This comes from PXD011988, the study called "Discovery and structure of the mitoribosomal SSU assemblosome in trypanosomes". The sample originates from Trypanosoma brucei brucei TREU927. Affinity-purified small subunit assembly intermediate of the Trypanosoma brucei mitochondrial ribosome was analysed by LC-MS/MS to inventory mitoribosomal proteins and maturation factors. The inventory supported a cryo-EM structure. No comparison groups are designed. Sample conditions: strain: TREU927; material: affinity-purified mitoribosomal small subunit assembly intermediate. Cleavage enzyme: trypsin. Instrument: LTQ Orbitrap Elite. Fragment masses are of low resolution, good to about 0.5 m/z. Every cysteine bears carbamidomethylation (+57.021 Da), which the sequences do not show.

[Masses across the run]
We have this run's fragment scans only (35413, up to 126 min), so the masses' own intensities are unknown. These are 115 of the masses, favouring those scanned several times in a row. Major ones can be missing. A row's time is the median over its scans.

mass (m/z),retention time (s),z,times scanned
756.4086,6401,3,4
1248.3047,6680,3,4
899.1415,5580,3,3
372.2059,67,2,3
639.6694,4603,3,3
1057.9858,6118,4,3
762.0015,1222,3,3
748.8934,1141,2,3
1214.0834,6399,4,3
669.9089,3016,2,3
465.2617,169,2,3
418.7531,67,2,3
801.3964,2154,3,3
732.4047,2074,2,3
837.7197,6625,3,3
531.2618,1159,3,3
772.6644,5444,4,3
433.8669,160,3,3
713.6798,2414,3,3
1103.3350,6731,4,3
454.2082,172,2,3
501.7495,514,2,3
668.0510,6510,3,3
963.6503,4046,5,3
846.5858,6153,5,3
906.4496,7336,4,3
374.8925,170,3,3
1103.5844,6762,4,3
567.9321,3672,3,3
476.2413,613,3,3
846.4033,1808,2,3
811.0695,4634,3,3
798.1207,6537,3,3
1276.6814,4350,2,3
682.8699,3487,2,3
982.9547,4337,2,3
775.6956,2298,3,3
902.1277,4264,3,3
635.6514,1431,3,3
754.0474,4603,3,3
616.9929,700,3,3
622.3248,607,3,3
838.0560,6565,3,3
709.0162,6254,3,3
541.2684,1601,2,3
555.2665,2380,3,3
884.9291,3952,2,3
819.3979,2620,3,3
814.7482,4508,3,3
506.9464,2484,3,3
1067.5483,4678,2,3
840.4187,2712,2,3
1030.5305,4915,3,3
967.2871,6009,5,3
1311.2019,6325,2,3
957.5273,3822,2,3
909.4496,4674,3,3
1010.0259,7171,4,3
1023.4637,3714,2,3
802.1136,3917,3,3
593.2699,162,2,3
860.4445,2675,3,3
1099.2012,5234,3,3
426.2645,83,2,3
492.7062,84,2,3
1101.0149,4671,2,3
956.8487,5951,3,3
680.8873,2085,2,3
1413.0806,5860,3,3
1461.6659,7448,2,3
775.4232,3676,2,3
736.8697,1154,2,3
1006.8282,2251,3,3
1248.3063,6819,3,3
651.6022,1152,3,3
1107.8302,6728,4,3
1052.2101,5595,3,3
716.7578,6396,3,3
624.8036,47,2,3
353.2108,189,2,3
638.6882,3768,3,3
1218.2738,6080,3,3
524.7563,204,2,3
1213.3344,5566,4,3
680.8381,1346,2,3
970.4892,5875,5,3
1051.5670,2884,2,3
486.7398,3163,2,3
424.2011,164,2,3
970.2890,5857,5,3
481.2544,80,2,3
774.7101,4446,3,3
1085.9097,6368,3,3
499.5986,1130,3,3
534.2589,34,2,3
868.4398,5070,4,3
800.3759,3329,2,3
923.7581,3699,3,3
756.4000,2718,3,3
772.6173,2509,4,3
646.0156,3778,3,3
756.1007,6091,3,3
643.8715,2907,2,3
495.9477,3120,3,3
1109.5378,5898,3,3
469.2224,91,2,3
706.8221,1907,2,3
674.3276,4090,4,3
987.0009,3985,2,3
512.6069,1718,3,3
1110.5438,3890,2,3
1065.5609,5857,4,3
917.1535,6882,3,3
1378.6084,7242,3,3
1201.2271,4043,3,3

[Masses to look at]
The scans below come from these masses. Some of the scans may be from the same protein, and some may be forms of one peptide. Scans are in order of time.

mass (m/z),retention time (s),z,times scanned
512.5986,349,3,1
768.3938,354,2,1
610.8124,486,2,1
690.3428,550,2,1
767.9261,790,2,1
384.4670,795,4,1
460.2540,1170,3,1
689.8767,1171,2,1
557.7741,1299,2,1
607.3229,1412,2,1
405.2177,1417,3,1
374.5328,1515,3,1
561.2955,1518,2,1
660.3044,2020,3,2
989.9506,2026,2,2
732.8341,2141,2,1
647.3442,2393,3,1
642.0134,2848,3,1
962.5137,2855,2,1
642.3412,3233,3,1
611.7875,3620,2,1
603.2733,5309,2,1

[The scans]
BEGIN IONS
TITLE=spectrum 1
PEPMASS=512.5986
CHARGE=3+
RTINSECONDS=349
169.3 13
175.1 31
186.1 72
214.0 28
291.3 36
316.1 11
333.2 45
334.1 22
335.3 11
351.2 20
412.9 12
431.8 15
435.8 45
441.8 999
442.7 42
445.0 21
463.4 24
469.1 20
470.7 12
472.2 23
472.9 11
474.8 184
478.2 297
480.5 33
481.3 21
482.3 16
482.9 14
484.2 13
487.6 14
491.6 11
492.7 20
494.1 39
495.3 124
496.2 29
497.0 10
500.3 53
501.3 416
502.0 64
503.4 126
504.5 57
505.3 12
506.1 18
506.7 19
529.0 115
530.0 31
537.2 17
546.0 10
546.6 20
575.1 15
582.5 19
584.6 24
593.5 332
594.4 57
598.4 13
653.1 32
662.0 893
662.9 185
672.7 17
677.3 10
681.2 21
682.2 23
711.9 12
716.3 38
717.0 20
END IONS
First choice: NVHEAQFEHLRR (prob. 99%)
Interpreted peaks: 441.8 is y10^3, 662.0 is y10^2, 593.5 is y9^2, 478.2 is b8^2, 474.8 is y11^3, 529.0 is y8^2, 186.1 is a2, 333.2 is b3-H2O, 175.1 is y1, 214.0 is b2

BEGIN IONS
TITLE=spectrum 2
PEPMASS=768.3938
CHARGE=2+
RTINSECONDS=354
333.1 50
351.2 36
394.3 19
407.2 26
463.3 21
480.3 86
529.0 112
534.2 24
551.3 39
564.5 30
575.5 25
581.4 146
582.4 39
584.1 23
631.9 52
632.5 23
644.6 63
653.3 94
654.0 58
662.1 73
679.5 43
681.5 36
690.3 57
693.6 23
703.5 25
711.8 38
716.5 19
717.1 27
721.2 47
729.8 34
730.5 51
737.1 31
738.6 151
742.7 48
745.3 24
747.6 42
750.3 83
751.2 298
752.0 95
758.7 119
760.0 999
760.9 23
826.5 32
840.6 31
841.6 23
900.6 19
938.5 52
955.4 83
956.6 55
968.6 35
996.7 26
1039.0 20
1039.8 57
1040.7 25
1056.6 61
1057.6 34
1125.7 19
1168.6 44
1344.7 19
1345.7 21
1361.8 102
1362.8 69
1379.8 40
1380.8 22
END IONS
First choice: NVHEAQFEHLRR (prob. 99%)
Interpreted peaks: 581.4 is y4, 529.0 is y8^2, 1361.8 is b11, 480.3 is b4, 955.4 is b8, 1362.8 is b11 M+1, 1056.6 is y8, 956.6 is b8 M+1, 938.5 is b8-NH3, 1168.6 is y9-NH3, 679.5 is b6, 551.3 is b5, 582.4 is y4 M+1, 351.2 is b3, 968.6 is y7-NH3, 1057.6 is y8 M+1, 826.5 is b7, 564.5 is y4-NH3, 534.2 is b5-NH3, 463.3 is b4-NH3, 1344.7 is b11-NH3

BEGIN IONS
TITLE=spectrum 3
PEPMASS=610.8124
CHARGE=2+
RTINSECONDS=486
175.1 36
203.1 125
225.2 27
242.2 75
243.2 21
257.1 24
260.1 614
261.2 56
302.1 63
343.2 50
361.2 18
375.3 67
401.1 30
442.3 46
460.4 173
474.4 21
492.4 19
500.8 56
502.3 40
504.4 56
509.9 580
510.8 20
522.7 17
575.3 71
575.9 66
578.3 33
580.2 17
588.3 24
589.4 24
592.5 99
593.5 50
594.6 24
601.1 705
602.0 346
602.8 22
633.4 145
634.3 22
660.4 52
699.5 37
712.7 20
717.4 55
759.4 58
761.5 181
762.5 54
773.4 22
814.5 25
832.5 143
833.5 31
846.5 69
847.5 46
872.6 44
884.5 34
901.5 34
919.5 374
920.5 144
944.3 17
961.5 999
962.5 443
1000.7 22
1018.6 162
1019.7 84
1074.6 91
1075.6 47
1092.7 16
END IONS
First choice: AMVSAKEEDLK (prob. 99%)
Interpreted peaks: 961.5 is b9, 260.1 is y2, 509.9 is y9^2, 962.5 is b9 M+1, 919.5 is y8, 761.5 is y6, 460.4 is b5 or y8^2, 1018.6 is y9, 633.4 is y5, 920.5 is y8 M+1, 832.5 is y7, 203.1 is b2, 1074.6 is b10, 1019.7 is y9 M+1, 242.2 is y2-H2O, 846.5 is b8, 375.3 is y3, 302.1 is b3, 504.4 is y4, 717.4 is b7, 762.5 is y6 M+1, 1075.6 is b10 M+1, 442.3 is b5-H2O, 847.5 is b8 M+1, 699.5 is b7-H2O, 175.1 is a2, 901.5 is y8-H2O, 833.5 is y7 M+1, 814.5 is y7-H2O, 588.3 is b6, 1000.7 is y9-H2O, 634.3 is y5 M+1, 361.2 is a4

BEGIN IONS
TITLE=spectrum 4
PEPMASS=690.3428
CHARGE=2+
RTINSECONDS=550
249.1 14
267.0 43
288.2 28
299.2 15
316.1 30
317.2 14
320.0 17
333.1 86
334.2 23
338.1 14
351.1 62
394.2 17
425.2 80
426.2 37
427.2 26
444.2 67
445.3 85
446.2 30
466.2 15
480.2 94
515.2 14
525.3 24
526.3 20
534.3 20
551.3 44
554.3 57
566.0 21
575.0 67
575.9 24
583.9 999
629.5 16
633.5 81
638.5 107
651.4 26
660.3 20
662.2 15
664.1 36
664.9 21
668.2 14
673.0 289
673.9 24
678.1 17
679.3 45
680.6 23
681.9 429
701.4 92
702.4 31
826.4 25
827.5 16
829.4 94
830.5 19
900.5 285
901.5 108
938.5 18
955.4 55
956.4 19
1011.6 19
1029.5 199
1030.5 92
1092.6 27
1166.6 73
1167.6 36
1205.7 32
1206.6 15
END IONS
Against scan 2, the neutral mass is about 156.10 Da lighter. The peaks in common include scan 2's b4, b5, b6, b7 and b8. Shifted by that mass: scan 2's b11 to 1205.7 (b10 here), y4 to 425.2 (y3 here), y8 to 900.5 (y7 here).
First choice: NVHEAQFEHLR (prob. 99%)
Interpreted peaks: 583.9 is y9^2, 900.5 is y7, 1029.5 is y8, 901.5 is y7 M+1, 829.4 is y6, 480.2 is b4, 1030.5 is y8 M+1, 701.4 is y5, 333.1 is b3-H2O, 633.5 is y10^2, 425.2 is y3, 1166.6 is y9, 554.3 is y4, 955.4 is b8, 679.3 is b6, 551.3 is b5, 1167.6 is y9 M+1, 1205.7 is b10, 702.4 is y5 M+1, 288.2 is y2, 1092.6 is b9, 826.4 is b7, 534.3 is b5-NH3, 830.5 is y6 M+1, 956.4 is b8 M+1, 827.5 is b7 M+1, 1206.6 is b10 M+1

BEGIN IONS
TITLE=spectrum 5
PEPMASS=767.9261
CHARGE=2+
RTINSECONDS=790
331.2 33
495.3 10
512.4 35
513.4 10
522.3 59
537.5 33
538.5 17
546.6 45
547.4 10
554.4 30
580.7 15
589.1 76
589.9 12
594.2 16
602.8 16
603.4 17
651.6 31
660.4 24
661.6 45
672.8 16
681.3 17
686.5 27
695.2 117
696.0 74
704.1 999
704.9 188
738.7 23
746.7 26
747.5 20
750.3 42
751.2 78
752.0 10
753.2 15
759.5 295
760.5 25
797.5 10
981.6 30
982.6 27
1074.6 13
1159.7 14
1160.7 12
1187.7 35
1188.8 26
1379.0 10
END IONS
First choice: unknown

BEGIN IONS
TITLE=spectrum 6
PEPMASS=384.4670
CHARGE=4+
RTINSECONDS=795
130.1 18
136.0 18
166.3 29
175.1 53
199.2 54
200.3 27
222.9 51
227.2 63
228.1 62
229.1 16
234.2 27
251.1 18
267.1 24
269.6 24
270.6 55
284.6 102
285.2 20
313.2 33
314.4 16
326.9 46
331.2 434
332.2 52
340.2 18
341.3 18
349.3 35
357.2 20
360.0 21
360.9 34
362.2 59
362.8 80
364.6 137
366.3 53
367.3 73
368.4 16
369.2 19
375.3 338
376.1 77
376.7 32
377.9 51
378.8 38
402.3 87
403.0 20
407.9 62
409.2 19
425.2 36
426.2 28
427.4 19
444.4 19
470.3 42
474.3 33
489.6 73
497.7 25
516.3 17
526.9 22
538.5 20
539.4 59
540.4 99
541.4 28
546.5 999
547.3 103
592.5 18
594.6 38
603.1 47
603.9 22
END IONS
First choice: RQIRPYYNLPSK (prob. 98%)
Interpreted peaks: 546.5 is b8^2, 331.2 is y3, 364.6 is b8^3, 540.4 is y5-H2O, 402.3 is b9^3, 541.4 is y5-H2O M+1, 234.2 is y2

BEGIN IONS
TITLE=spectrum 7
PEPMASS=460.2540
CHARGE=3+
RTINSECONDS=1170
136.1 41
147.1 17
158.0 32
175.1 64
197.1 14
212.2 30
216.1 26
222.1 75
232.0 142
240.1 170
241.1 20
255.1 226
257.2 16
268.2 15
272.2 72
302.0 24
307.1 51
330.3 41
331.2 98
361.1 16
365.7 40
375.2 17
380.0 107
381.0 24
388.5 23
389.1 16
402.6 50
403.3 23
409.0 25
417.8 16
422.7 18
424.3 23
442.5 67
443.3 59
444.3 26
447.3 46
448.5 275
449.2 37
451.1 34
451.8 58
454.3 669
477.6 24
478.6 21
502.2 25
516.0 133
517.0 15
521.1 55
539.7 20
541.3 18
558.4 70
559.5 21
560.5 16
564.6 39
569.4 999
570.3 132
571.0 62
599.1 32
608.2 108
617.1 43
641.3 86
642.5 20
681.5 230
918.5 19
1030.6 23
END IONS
First choice: QIRPYYNLPSK (prob. 99%)
Interpreted peaks: 569.4 is y9^2, 454.3 is precursor-H2O^3, 516.0 is b8-H2O^2, 608.2 is b10-H2O^2 or b10-NH3^2, 380.0 is y9^3, 331.2 is y3, 641.3 is b5-NH3, 558.4 is y5, 136.1 is immonium Y, 216.1 is y2-H2O, 1030.6 is b8-H2O, 559.5 is y5 M+1, 642.5 is b5-NH3 M+1

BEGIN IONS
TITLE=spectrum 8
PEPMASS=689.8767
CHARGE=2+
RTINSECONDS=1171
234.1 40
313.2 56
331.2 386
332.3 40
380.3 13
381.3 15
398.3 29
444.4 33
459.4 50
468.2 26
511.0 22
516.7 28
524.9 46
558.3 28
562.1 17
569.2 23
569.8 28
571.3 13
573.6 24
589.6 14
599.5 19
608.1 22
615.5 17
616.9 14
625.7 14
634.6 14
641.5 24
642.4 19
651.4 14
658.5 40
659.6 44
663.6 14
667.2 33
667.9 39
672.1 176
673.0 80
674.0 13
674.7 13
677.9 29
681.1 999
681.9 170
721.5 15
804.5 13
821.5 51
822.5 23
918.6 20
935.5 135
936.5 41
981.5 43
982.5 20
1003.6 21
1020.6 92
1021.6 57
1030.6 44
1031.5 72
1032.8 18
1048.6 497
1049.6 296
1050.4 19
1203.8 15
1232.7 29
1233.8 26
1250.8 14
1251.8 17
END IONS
First choice: QIRPYYNLPSK (prob. 99%)
Interpreted peaks: 681.1 is precursor-H2O^2, 1048.6 is b8, 331.2 is y3, 1049.6 is b8 M+1, 935.5 is b7, 1020.6 is a8, 1031.5 is b8-NH3, 313.2 is y3-H2O, 821.5 is b6, 1030.6 is b8-H2O, 981.5 is y8, 936.5 is b7 M+1, 234.1 is y2, 658.5 is b5, 444.4 is y4, 398.3 is b3, 558.3 is y5, 641.5 is b5-NH3, 822.5 is b6 M+1, 918.6 is b7-NH3, 982.5 is y8 M+1

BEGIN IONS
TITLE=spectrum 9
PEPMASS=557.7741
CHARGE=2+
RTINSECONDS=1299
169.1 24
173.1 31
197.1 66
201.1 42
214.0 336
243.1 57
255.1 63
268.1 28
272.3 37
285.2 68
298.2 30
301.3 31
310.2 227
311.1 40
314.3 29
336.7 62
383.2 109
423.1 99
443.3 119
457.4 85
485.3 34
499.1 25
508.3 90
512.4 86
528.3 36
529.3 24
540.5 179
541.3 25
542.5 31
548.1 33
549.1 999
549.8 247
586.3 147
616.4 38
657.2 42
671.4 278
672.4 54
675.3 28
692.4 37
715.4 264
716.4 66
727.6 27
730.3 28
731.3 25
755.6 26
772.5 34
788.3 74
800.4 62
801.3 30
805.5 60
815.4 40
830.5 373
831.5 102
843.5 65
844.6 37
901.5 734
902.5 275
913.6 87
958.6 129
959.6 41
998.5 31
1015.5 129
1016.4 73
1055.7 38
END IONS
First choice: VNADEYIYK (prob. 99%)
Interpreted peaks: 549.1 is precursor-H2O^2, 901.5 is y7, 830.5 is y6, 214.0 is b2, 902.5 is y7 M+1, 715.4 is y5, 310.2 is y2, 586.3 is y4, 1015.5 is y8, 383.2 is b4-NH3, 831.5 is y6 M+1, 423.1 is y3, 508.3 is y8^2, 788.3 is b7-NH3, 1016.4 is y8 M+1, 285.2 is b3, 716.4 is y5 M+1, 197.1 is b2-NH3, 805.5 is b7, 692.4 is b6, 998.5 is y8-NH3, 268.1 is b3-NH3, 675.3 is b6-NH3, 529.3 is b5

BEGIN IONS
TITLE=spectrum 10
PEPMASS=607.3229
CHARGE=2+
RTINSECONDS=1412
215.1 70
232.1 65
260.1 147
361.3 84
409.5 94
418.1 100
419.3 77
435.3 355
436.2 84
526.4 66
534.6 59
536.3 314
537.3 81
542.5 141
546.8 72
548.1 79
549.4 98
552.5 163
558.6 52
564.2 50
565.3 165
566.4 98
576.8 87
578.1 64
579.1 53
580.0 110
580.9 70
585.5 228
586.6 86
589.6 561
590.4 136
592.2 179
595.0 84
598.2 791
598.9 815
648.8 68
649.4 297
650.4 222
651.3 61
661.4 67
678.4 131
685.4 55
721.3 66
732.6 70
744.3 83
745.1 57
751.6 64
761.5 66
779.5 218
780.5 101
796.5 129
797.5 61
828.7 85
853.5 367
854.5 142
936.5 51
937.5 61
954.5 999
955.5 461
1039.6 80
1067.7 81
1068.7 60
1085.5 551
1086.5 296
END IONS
First choice: KMTGFLTPYR (prob. 99%)
Interpreted peaks: 954.5 is y8, 598.2 is precursor-H2O^2, 1085.5 is y9, 955.5 is y8 M+1, 853.5 is y7, 435.3 is y3, 536.3 is y4, 649.4 is y5, 1086.5 is y9 M+1, 779.5 is b7, 565.3 is b5, 260.1 is b2, 854.5 is y7 M+1, 678.4 is b6, 796.5 is y6, 780.5 is b7 M+1, 436.2 is y3 M+1, 361.3 is b3, 537.3 is y4 M+1, 1039.6 is b9, 661.4 is b6-NH3, 761.5 is b7-H2O, 232.1 is a2, 937.5 is y8-NH3, 797.5 is y6 M+1, 936.5 is y8-H2O

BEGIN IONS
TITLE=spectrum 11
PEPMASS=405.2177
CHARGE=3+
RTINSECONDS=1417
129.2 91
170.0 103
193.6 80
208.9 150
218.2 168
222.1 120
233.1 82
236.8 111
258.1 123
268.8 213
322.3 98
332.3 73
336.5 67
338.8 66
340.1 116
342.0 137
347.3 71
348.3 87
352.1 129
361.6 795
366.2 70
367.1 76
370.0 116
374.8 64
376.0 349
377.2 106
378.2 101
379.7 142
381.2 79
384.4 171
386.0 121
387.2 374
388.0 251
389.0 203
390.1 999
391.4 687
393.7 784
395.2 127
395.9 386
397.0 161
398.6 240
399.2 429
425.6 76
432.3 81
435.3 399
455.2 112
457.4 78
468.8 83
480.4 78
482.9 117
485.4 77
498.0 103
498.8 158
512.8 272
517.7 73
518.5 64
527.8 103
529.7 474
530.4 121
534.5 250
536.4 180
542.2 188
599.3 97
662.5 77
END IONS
First choice: KMTGFLTPYR (prob. 80%) or something else (prob. 20%)
Interpreted peaks: 435.3 is y3, 536.4 is y4, 340.1 is b6^2

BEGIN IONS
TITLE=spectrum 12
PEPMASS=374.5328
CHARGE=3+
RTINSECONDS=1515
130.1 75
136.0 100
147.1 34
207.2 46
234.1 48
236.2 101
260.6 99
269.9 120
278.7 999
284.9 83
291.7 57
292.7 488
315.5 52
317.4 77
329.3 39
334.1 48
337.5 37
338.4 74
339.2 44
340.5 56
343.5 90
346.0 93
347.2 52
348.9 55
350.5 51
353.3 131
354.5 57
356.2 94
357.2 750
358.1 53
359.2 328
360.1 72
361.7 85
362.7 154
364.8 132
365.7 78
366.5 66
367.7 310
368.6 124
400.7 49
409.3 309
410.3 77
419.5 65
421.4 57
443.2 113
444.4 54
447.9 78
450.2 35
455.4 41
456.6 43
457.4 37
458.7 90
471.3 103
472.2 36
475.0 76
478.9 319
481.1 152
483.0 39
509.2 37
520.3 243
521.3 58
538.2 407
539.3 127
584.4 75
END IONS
First choice: RQWLESFR (prob. 95%)
Interpreted peaks: 357.2 is b5^2, 292.7 is b4^2, 538.2 is y4, 409.3 is y3, 539.3 is y4 M+1, 269.9 is y4^2, 443.2 is a3, 471.3 is b3, 236.2 is b3^2, 410.3 is y3 M+1, 584.4 is b4, 472.2 is b3 M+1

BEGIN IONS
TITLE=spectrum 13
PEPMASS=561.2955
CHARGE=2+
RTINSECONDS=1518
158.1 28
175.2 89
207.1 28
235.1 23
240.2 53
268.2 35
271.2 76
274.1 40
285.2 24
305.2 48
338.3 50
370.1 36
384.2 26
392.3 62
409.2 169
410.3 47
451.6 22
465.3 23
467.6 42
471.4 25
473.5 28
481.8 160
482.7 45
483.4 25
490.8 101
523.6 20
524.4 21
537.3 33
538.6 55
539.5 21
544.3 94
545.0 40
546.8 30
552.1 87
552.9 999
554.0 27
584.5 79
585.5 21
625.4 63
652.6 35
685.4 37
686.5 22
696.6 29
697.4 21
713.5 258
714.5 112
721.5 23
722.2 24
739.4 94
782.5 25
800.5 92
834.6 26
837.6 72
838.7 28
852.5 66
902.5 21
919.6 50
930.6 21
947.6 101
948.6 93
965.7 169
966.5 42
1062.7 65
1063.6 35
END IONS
Same neutral mass as scan 12, in a different charge state and at about the same time. Recurring here: that scan's b3, b4 and y3.
First choice: RQWLESFR (prob. 99%)
Interpreted peaks: 713.5 is b5, 965.7 is y7, 409.2 is y3, 714.5 is b5 M+1, 947.6 is b7, 800.5 is b6, 175.2 is y1, 552.1 is precursor-H2O^2, 584.5 is b4, 837.6 is y6, 392.3 is y3-NH3, 919.6 is a7, 410.3 is y3 M+1, 966.5 is y7 M+1, 268.2 is b2-NH3, 696.6 is b5-NH3, 838.7 is y6 M+1, 782.5 is b6-H2O, 471.4 is b3, 483.4 is y7^2, 285.2 is b2, 930.6 is b7-NH3, 585.5 is b4 M+1

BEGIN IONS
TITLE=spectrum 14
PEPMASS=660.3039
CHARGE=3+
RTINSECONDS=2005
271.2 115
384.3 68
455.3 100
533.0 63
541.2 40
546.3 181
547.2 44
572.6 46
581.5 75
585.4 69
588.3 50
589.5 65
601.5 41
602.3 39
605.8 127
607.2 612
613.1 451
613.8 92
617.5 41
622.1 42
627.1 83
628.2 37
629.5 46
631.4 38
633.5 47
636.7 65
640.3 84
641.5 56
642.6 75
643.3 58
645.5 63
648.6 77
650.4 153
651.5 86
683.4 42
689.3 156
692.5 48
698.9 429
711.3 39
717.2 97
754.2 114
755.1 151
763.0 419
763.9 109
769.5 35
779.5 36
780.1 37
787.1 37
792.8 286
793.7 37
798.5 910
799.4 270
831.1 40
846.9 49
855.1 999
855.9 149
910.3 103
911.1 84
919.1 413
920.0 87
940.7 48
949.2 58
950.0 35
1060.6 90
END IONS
First choice: AAQLAQWECEMKEQEK (prob. 99%)
Interpreted peaks: 855.1 is y13^2, 798.5 is y12^2, 613.1 is y14^3, 698.9 is y10^2, 763.0 is y11^2, 919.1 is y14^2, 605.8 is y9^2, 271.2 is b3, 455.3 is b5, 384.3 is b4, 643.3 is y5-H2O, 769.5 is b7

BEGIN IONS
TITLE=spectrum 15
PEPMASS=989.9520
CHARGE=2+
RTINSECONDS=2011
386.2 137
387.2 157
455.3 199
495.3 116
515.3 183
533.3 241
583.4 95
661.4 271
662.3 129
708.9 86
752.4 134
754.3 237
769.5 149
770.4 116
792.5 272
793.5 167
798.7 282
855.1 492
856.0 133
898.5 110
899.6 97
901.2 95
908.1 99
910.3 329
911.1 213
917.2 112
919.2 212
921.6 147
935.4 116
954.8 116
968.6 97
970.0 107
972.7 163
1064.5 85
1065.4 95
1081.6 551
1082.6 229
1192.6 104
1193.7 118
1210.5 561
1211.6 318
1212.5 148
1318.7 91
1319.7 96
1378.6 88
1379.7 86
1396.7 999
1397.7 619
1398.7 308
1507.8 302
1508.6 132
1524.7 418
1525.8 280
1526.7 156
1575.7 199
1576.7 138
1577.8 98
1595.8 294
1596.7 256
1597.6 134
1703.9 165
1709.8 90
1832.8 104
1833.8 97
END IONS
Same neutral mass as scan 14, at another charge and at about the same time. Recurring here: scan 14's b5, b7, y12^2, y13^2 and y14^2.
First choice: AAQLAQWECEMKEQEK (prob. 99%)
Interpreted peaks: 1396.7 is y10, 1397.7 is y10 M+1, 1210.5 is y9, 1081.6 is y8, 855.1 is y13^2, 1524.7 is y11, 1211.6 is y9 M+1, 1595.8 is y12, 798.7 is y12^2, 1525.8 is y11 M+1, 792.5 is y6, 661.4 is y5, 1596.7 is y12 M+1, 533.3 is y4, 1082.6 is y8 M+1, 919.2 is y14^2, 1575.7 is b13, 455.3 is b5, 515.3 is y4-H2O, 793.5 is y6 M+1, 1703.9 is b14, 387.2 is y3-NH3, 769.5 is b7, 1576.7 is b13 M+1, 386.2 is y3-H2O, 752.4 is b7-NH3, 662.3 is y5 M+1, 954.8 is y15^2, 917.2 is b15^2, 898.5 is b8, 1192.6 is y9-H2O, 1832.8 is b15, 1833.8 is b15 M+1, 583.4 is b6, 1318.7 is b11, 1378.6 is y10-H2O, 1379.7 is y10-H2O M+1, 1064.5 is y8-NH3

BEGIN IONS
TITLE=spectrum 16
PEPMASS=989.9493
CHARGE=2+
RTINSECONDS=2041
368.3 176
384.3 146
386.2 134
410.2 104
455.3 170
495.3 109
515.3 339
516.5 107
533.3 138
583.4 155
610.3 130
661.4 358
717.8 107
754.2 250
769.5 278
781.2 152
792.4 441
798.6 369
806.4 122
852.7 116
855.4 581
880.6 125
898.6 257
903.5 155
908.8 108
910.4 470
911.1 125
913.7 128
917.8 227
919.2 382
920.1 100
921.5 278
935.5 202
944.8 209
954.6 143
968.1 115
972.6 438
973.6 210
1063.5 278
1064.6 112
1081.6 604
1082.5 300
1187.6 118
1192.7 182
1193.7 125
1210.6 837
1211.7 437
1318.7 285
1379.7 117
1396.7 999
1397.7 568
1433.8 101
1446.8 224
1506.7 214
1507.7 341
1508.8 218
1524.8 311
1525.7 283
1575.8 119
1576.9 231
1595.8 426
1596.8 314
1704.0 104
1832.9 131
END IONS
Same precursor as scan 15. Shared peaks include scan 15's y9, y10, y11, y12, y12^2, y13^2, y14^2 and y15^2.
First choice: AAQLAQWECEMKEQEK (prob. 99%)
Interpreted peaks: 1396.7 is y10, 1210.6 is y9, 1081.6 is y8, 855.4 is y13^2, 1397.7 is y10 M+1, 792.4 is y6, 1211.7 is y9 M+1, 1595.8 is y12, 919.2 is y14^2, 798.6 is y12^2, 661.4 is y5, 1507.7 is y11-NH3, 515.3 is y4-H2O, 1596.8 is y12 M+1, 1524.8 is y11, 1082.5 is y8 M+1, 1318.7 is b11, 1525.7 is y11 M+1, 921.5 is y7, 1063.5 is y8-H2O, 769.5 is b7, 898.6 is b8, 1446.8 is b12, 1508.8 is y11-NH3 M+1, 1506.7 is y11-H2O, 1192.7 is y9-H2O, 455.3 is b5, 583.4 is b6, 903.5 is y7-H2O, 384.3 is b4, 954.6 is y15^2, 533.3 is y4, 1832.9 is b15, 880.6 is b8-H2O, 1193.7 is y9-H2O M+1, 1575.8 is b13, 1187.6 is b10, 1379.7 is y10-NH3, 852.7 is b14^2, 516.5 is y4-H2O M+1, 1704.0 is b14

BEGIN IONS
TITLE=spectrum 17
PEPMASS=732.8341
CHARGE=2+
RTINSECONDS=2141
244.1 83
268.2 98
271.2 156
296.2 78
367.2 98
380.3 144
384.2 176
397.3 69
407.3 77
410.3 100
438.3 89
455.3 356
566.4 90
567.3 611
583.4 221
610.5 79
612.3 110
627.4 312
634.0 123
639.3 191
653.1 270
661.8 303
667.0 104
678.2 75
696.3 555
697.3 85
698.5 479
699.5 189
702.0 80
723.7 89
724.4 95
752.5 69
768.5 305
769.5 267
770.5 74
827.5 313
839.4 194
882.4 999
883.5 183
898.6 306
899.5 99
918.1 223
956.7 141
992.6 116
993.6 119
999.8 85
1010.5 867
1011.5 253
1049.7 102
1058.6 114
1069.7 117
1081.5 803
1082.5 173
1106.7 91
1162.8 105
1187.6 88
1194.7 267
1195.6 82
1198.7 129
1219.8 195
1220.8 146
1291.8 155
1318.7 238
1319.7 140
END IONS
Relative to scan 16, this peptide measures about 514.23 Da lighter. Recurring here: scan 16's b4, b5, b6, b8, b10 and b11. Shifted by that mass: scan 16's y7 to 407.3 (y3 here), y8 to 567.3 (y4 here), y9 to 696.3 (y5 here), y10 to 882.4 (y6 here), y11 to 1010.5 (y7 here).
First choice: AAQLAQWECEMK (prob. 99%)
Interpreted peaks: 882.4 is y6, 1010.5 is y7, 1081.5 is y8, 567.3 is y4, 696.3 is y5, 455.3 is b5, 898.6 is b8, 661.8 is y10^2, 1194.7 is y9, 1011.5 is y7 M+1, 1318.7 is b11, 583.4 is b6, 883.5 is y6 M+1, 384.2 is b4, 1082.5 is y8 M+1, 271.2 is b3, 1319.7 is b11 M+1, 1058.6 is b9, 899.5 is b8 M+1, 367.2 is b4-NH3, 566.4 is b6-NH3, 438.3 is b5-NH3, 1187.6 is b10, 697.3 is y5 M+1, 1195.6 is y9 M+1, 407.3 is y3, 678.2 is y5-H2O, 752.5 is b7-NH3

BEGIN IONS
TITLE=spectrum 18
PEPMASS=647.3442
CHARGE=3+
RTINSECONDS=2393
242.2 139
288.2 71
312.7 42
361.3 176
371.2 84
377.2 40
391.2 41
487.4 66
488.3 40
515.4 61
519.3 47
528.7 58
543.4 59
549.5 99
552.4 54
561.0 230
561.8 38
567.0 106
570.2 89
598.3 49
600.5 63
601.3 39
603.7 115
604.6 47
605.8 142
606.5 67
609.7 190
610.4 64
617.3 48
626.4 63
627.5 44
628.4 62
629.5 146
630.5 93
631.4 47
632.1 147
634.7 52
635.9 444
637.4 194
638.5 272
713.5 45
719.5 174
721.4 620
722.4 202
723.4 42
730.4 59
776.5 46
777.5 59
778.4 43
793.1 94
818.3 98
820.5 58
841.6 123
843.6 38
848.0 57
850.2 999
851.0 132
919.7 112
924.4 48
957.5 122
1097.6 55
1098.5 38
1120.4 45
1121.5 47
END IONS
First choice: LQNM[+15.9949]NLINYVPHAQLR (prob. 99%)
Interpreted peaks: 850.2 is y14^2, 721.4 is y6, 561.0 is b9^2, 722.4 is y6 M+1, 361.3 is y6^2, 719.5 is y12^2, 605.8 is y10^2, 242.2 is b2, 957.5 is b8, 567.0 is y14^3, 549.5 is y9^2, 793.1 is y13^2, 288.2 is y2, 487.4 is y4, 610.4 is b10^2, 730.4 is b6, 820.5 is y7, 1097.6 is y9, 617.3 is b5, 1120.4 is b9, 312.7 is y5^2, 1098.5 is y9 M+1

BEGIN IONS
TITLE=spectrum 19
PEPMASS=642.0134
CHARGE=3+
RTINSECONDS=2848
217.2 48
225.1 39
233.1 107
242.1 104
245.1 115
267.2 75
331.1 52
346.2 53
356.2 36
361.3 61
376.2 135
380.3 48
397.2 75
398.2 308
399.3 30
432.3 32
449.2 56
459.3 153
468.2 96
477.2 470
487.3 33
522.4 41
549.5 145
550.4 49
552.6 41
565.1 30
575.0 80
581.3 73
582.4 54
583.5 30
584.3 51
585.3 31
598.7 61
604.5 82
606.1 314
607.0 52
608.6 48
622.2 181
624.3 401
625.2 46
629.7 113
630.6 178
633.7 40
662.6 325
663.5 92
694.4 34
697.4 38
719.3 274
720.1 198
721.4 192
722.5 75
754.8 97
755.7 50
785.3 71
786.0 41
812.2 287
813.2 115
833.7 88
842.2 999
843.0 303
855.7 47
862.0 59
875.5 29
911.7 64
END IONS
Compared with scan 18, the neutral mass is about 15.99 Da lighter. Shared peaks include scan 18's b2, y6, y9^2 and y10^2. Shifted by that mass, divided by the ion's charge: scan 18's y14^2 to 842.2.
First choice: LQNMNLINYVPHAQLR (prob. 99%)
Interpreted peaks: 842.2 is y14^2, 624.3 is y5, 662.6 is y11^2, 606.1 is y10^2, 398.2 is y3-H2O, 719.3 is b12^2 or y12^2, 721.4 is y6, 459.3 is a4, 549.5 is y9^2, 242.1 is b2, 754.8 is b13^2, 604.5 is y15^3, 722.5 is y6 M+1, 625.2 is y5 M+1, 225.1 is b2-NH3, 356.2 is b3, 875.5 is b15^2

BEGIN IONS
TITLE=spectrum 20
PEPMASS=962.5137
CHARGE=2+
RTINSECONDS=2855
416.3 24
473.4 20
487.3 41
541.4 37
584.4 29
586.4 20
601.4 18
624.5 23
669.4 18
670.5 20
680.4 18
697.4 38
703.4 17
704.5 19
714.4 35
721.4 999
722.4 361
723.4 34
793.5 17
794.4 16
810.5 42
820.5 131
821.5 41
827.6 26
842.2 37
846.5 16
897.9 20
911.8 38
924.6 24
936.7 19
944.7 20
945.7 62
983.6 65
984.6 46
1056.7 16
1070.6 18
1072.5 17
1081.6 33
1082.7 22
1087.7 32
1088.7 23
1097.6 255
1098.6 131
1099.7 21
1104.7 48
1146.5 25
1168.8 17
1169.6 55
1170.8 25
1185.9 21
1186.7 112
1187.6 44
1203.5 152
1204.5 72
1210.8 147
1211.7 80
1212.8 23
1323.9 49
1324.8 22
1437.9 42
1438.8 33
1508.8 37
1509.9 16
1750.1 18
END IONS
The same neutral mass as scan 19, in a different charge state and at about the same time. The peaks in common include scan 19's y5, y6 and y14^2.
First choice: LQNMNLINYVPHAQLR (prob. 99%)
Interpreted peaks: 721.4 is y6, 722.4 is y6 M+1, 1097.6 is y9, 1210.8 is y10, 820.5 is y7, 1098.6 is y9 M+1, 1186.7 is b10-NH3, 1211.7 is y10 M+1, 983.6 is y8, 1323.9 is y11, 1104.7 is b9, 984.6 is y8 M+1, 1187.6 is b10-NH3 M+1, 810.5 is b7-NH3, 821.5 is y7 M+1, 697.4 is b6-NH3, 1508.8 is b13, 842.2 is y14^2, 714.4 is b6, 1087.7 is b9-NH3, 584.4 is b5-NH3, 827.6 is b7, 416.3 is y3, 924.6 is b8-NH3, 624.5 is y5, 1088.7 is b9-NH3 M+1, 1324.8 is y11 M+1, 1750.1 is b15, 1509.9 is b13 M+1

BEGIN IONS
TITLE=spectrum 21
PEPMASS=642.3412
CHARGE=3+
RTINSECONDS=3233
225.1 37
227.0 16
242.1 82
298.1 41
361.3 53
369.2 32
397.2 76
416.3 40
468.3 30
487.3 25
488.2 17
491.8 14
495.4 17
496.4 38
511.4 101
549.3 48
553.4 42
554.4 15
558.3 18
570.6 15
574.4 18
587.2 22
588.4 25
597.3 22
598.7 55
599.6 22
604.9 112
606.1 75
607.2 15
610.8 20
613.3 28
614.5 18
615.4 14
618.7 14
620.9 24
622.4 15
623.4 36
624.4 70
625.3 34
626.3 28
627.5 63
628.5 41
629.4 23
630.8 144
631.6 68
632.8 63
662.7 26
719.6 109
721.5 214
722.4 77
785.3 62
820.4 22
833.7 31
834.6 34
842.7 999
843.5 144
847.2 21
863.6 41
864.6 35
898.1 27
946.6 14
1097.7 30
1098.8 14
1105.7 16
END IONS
Compared with scan 19, the neutral mass is about 0.98 Da heavier. Shared peaks include that scan's b2, y5, y6, y9^2, y14^2 and y15^3.
First choice: LQN[+0.9840]MNLINYVPHAQLR (prob. 80%) or LQNMN[+0.9840]LINYVPHAQLR (prob. 10%)
The fragments leave the site open.
Interpreted peaks for the leading candidate: 842.7 is y14^2, 721.5 is y6, 604.9 is y15^3, 719.6 is y12^2, 242.1 is b2, 722.4 is y6 M+1, 624.4 is y5, 549.3 is y9^2, 553.4 is b9^2, 416.3 is y3, 225.1 is b2-NH3, 625.3 is y5 M+1, 1097.7 is y9, 487.3 is y4, 820.4 is y7, 1098.8 is y9 M+1

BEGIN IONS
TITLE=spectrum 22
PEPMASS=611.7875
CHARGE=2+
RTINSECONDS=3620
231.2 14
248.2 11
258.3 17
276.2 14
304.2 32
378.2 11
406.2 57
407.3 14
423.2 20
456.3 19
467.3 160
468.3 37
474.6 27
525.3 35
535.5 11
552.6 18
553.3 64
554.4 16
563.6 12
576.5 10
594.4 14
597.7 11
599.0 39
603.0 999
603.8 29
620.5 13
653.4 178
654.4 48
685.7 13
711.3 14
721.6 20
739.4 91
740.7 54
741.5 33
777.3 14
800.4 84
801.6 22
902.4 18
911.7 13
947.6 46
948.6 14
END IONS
First choice: QFFFWYER (prob. 99%)
Interpreted peaks: 603.0 is precursor-H2O^2, 653.4 is y4, 467.3 is y3, 739.4 is b5-NH3, 800.4 is y5, 553.3 is b4-NH3, 406.2 is b3-NH3, 654.4 is y4 M+1, 947.6 is y6, 468.3 is y3 M+1, 304.2 is y2, 474.6 is y6^2, 801.6 is y5 M+1, 554.4 is b4-NH3 M+1, 948.6 is y6 M+1, 407.3 is b3-NH3 M+1

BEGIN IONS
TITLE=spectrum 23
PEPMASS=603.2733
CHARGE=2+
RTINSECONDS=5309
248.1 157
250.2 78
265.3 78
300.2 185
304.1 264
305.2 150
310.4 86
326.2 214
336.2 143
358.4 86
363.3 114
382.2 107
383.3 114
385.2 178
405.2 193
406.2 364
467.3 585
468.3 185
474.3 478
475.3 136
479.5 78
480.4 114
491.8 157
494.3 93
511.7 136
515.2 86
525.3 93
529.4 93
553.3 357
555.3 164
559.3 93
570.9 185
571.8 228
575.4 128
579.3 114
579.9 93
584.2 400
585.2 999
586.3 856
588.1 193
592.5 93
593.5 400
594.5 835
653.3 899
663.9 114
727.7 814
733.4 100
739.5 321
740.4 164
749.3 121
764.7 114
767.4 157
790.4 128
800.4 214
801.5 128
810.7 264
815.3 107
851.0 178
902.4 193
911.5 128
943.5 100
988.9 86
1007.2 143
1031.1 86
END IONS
Compared with scan 22, the neutral mass is about 17.03 Da lighter. Recurring here: scan 22's y2, y3, y4, y5 and y6^2.
First choice: [-17.0265]-QFFFWYER (prob. 99%)
Interpreted peaks: 653.3 is y4, 594.5 is precursor-H2O^2, 467.3 is y3, 474.3 is y6^2, 406.2 is b3, 553.3 is b4, 304.1 is y2, 800.4 is y5, 902.4 is b6, 468.3 is y3 M+1, 801.5 is y5 M+1, 525.3 is a4

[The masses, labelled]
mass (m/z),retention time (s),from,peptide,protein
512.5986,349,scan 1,NVHEAQFEHLRR,Uncharacterized protein (Q38DK6)
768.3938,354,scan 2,NVHEAQFEHLRR,Uncharacterized protein (Q38DK6)
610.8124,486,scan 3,AMVSAKEEDLK,Uncharacterized protein (Q38DK6)
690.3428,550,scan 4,NVHEAQFEHLR,Uncharacterized protein (Q38DK6)
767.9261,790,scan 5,not assigned,-
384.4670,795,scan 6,RQIRPYYNLPSK,Uncharacterized protein (Q38DK6)
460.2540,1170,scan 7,QIRPYYNLPSK,Uncharacterized protein (Q38DK6)
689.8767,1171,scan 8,QIRPYYNLPSK,Uncharacterized protein (Q38DK6)
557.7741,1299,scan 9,VNADEYIYK,Uncharacterized protein (Q38DK6)
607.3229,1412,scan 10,KMTGFLTPYR,Uncharacterized protein (Q38DK6)
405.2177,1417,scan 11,KMTGFLTPYR (uncertain),"Uncharacterized protein (Q38DK6), if the peptide is right"
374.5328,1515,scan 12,RQWLESFR,Uncharacterized protein (Q38DK6)
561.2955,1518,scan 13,RQWLESFR,Uncharacterized protein (Q38DK6)
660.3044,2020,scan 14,AAQLAQWECEMKEQEK,Uncharacterized protein (Q38DK6)
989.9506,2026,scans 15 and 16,AAQLAQWECEMKEQEK,Uncharacterized protein (Q38DK6)
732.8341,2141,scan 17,AAQLAQWECEMK,Uncharacterized protein (Q38DK6)
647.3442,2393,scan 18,LQNM[+15.9949]NLINYVPHAQLR,Uncharacterized protein (Q38DK6)
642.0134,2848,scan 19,LQNMNLINYVPHAQLR,Uncharacterized protein (Q38DK6)
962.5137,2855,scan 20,LQNMNLINYVPHAQLR,Uncharacterized protein (Q38DK6)
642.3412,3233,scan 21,LQN[+0.9840]MNLINYVPHAQLR (site uncertain),Uncharacterized protein (Q38DK6)
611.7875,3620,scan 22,QFFFWYER,Uncharacterized protein (Q38DK6)
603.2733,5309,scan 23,[-17.0265]-QFFFWYER,Uncharacterized protein (Q38DK6)

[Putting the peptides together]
- Scans 1, 2, 3, 4, 6, 7, 8, 9, 10, 12, 13, 14, 15, 16, 17, 18, 19, 20, 21, 22 and 23: 12 peptides of Uncharacterized protein (Tb09.211.3000, Q38DK6). These scans cover residues 10-21, 27-36, 48-59, 63-79, 85-100, 130-137, 142-157 and 237-247 of its 440 residues. Scan 11 may belong here too.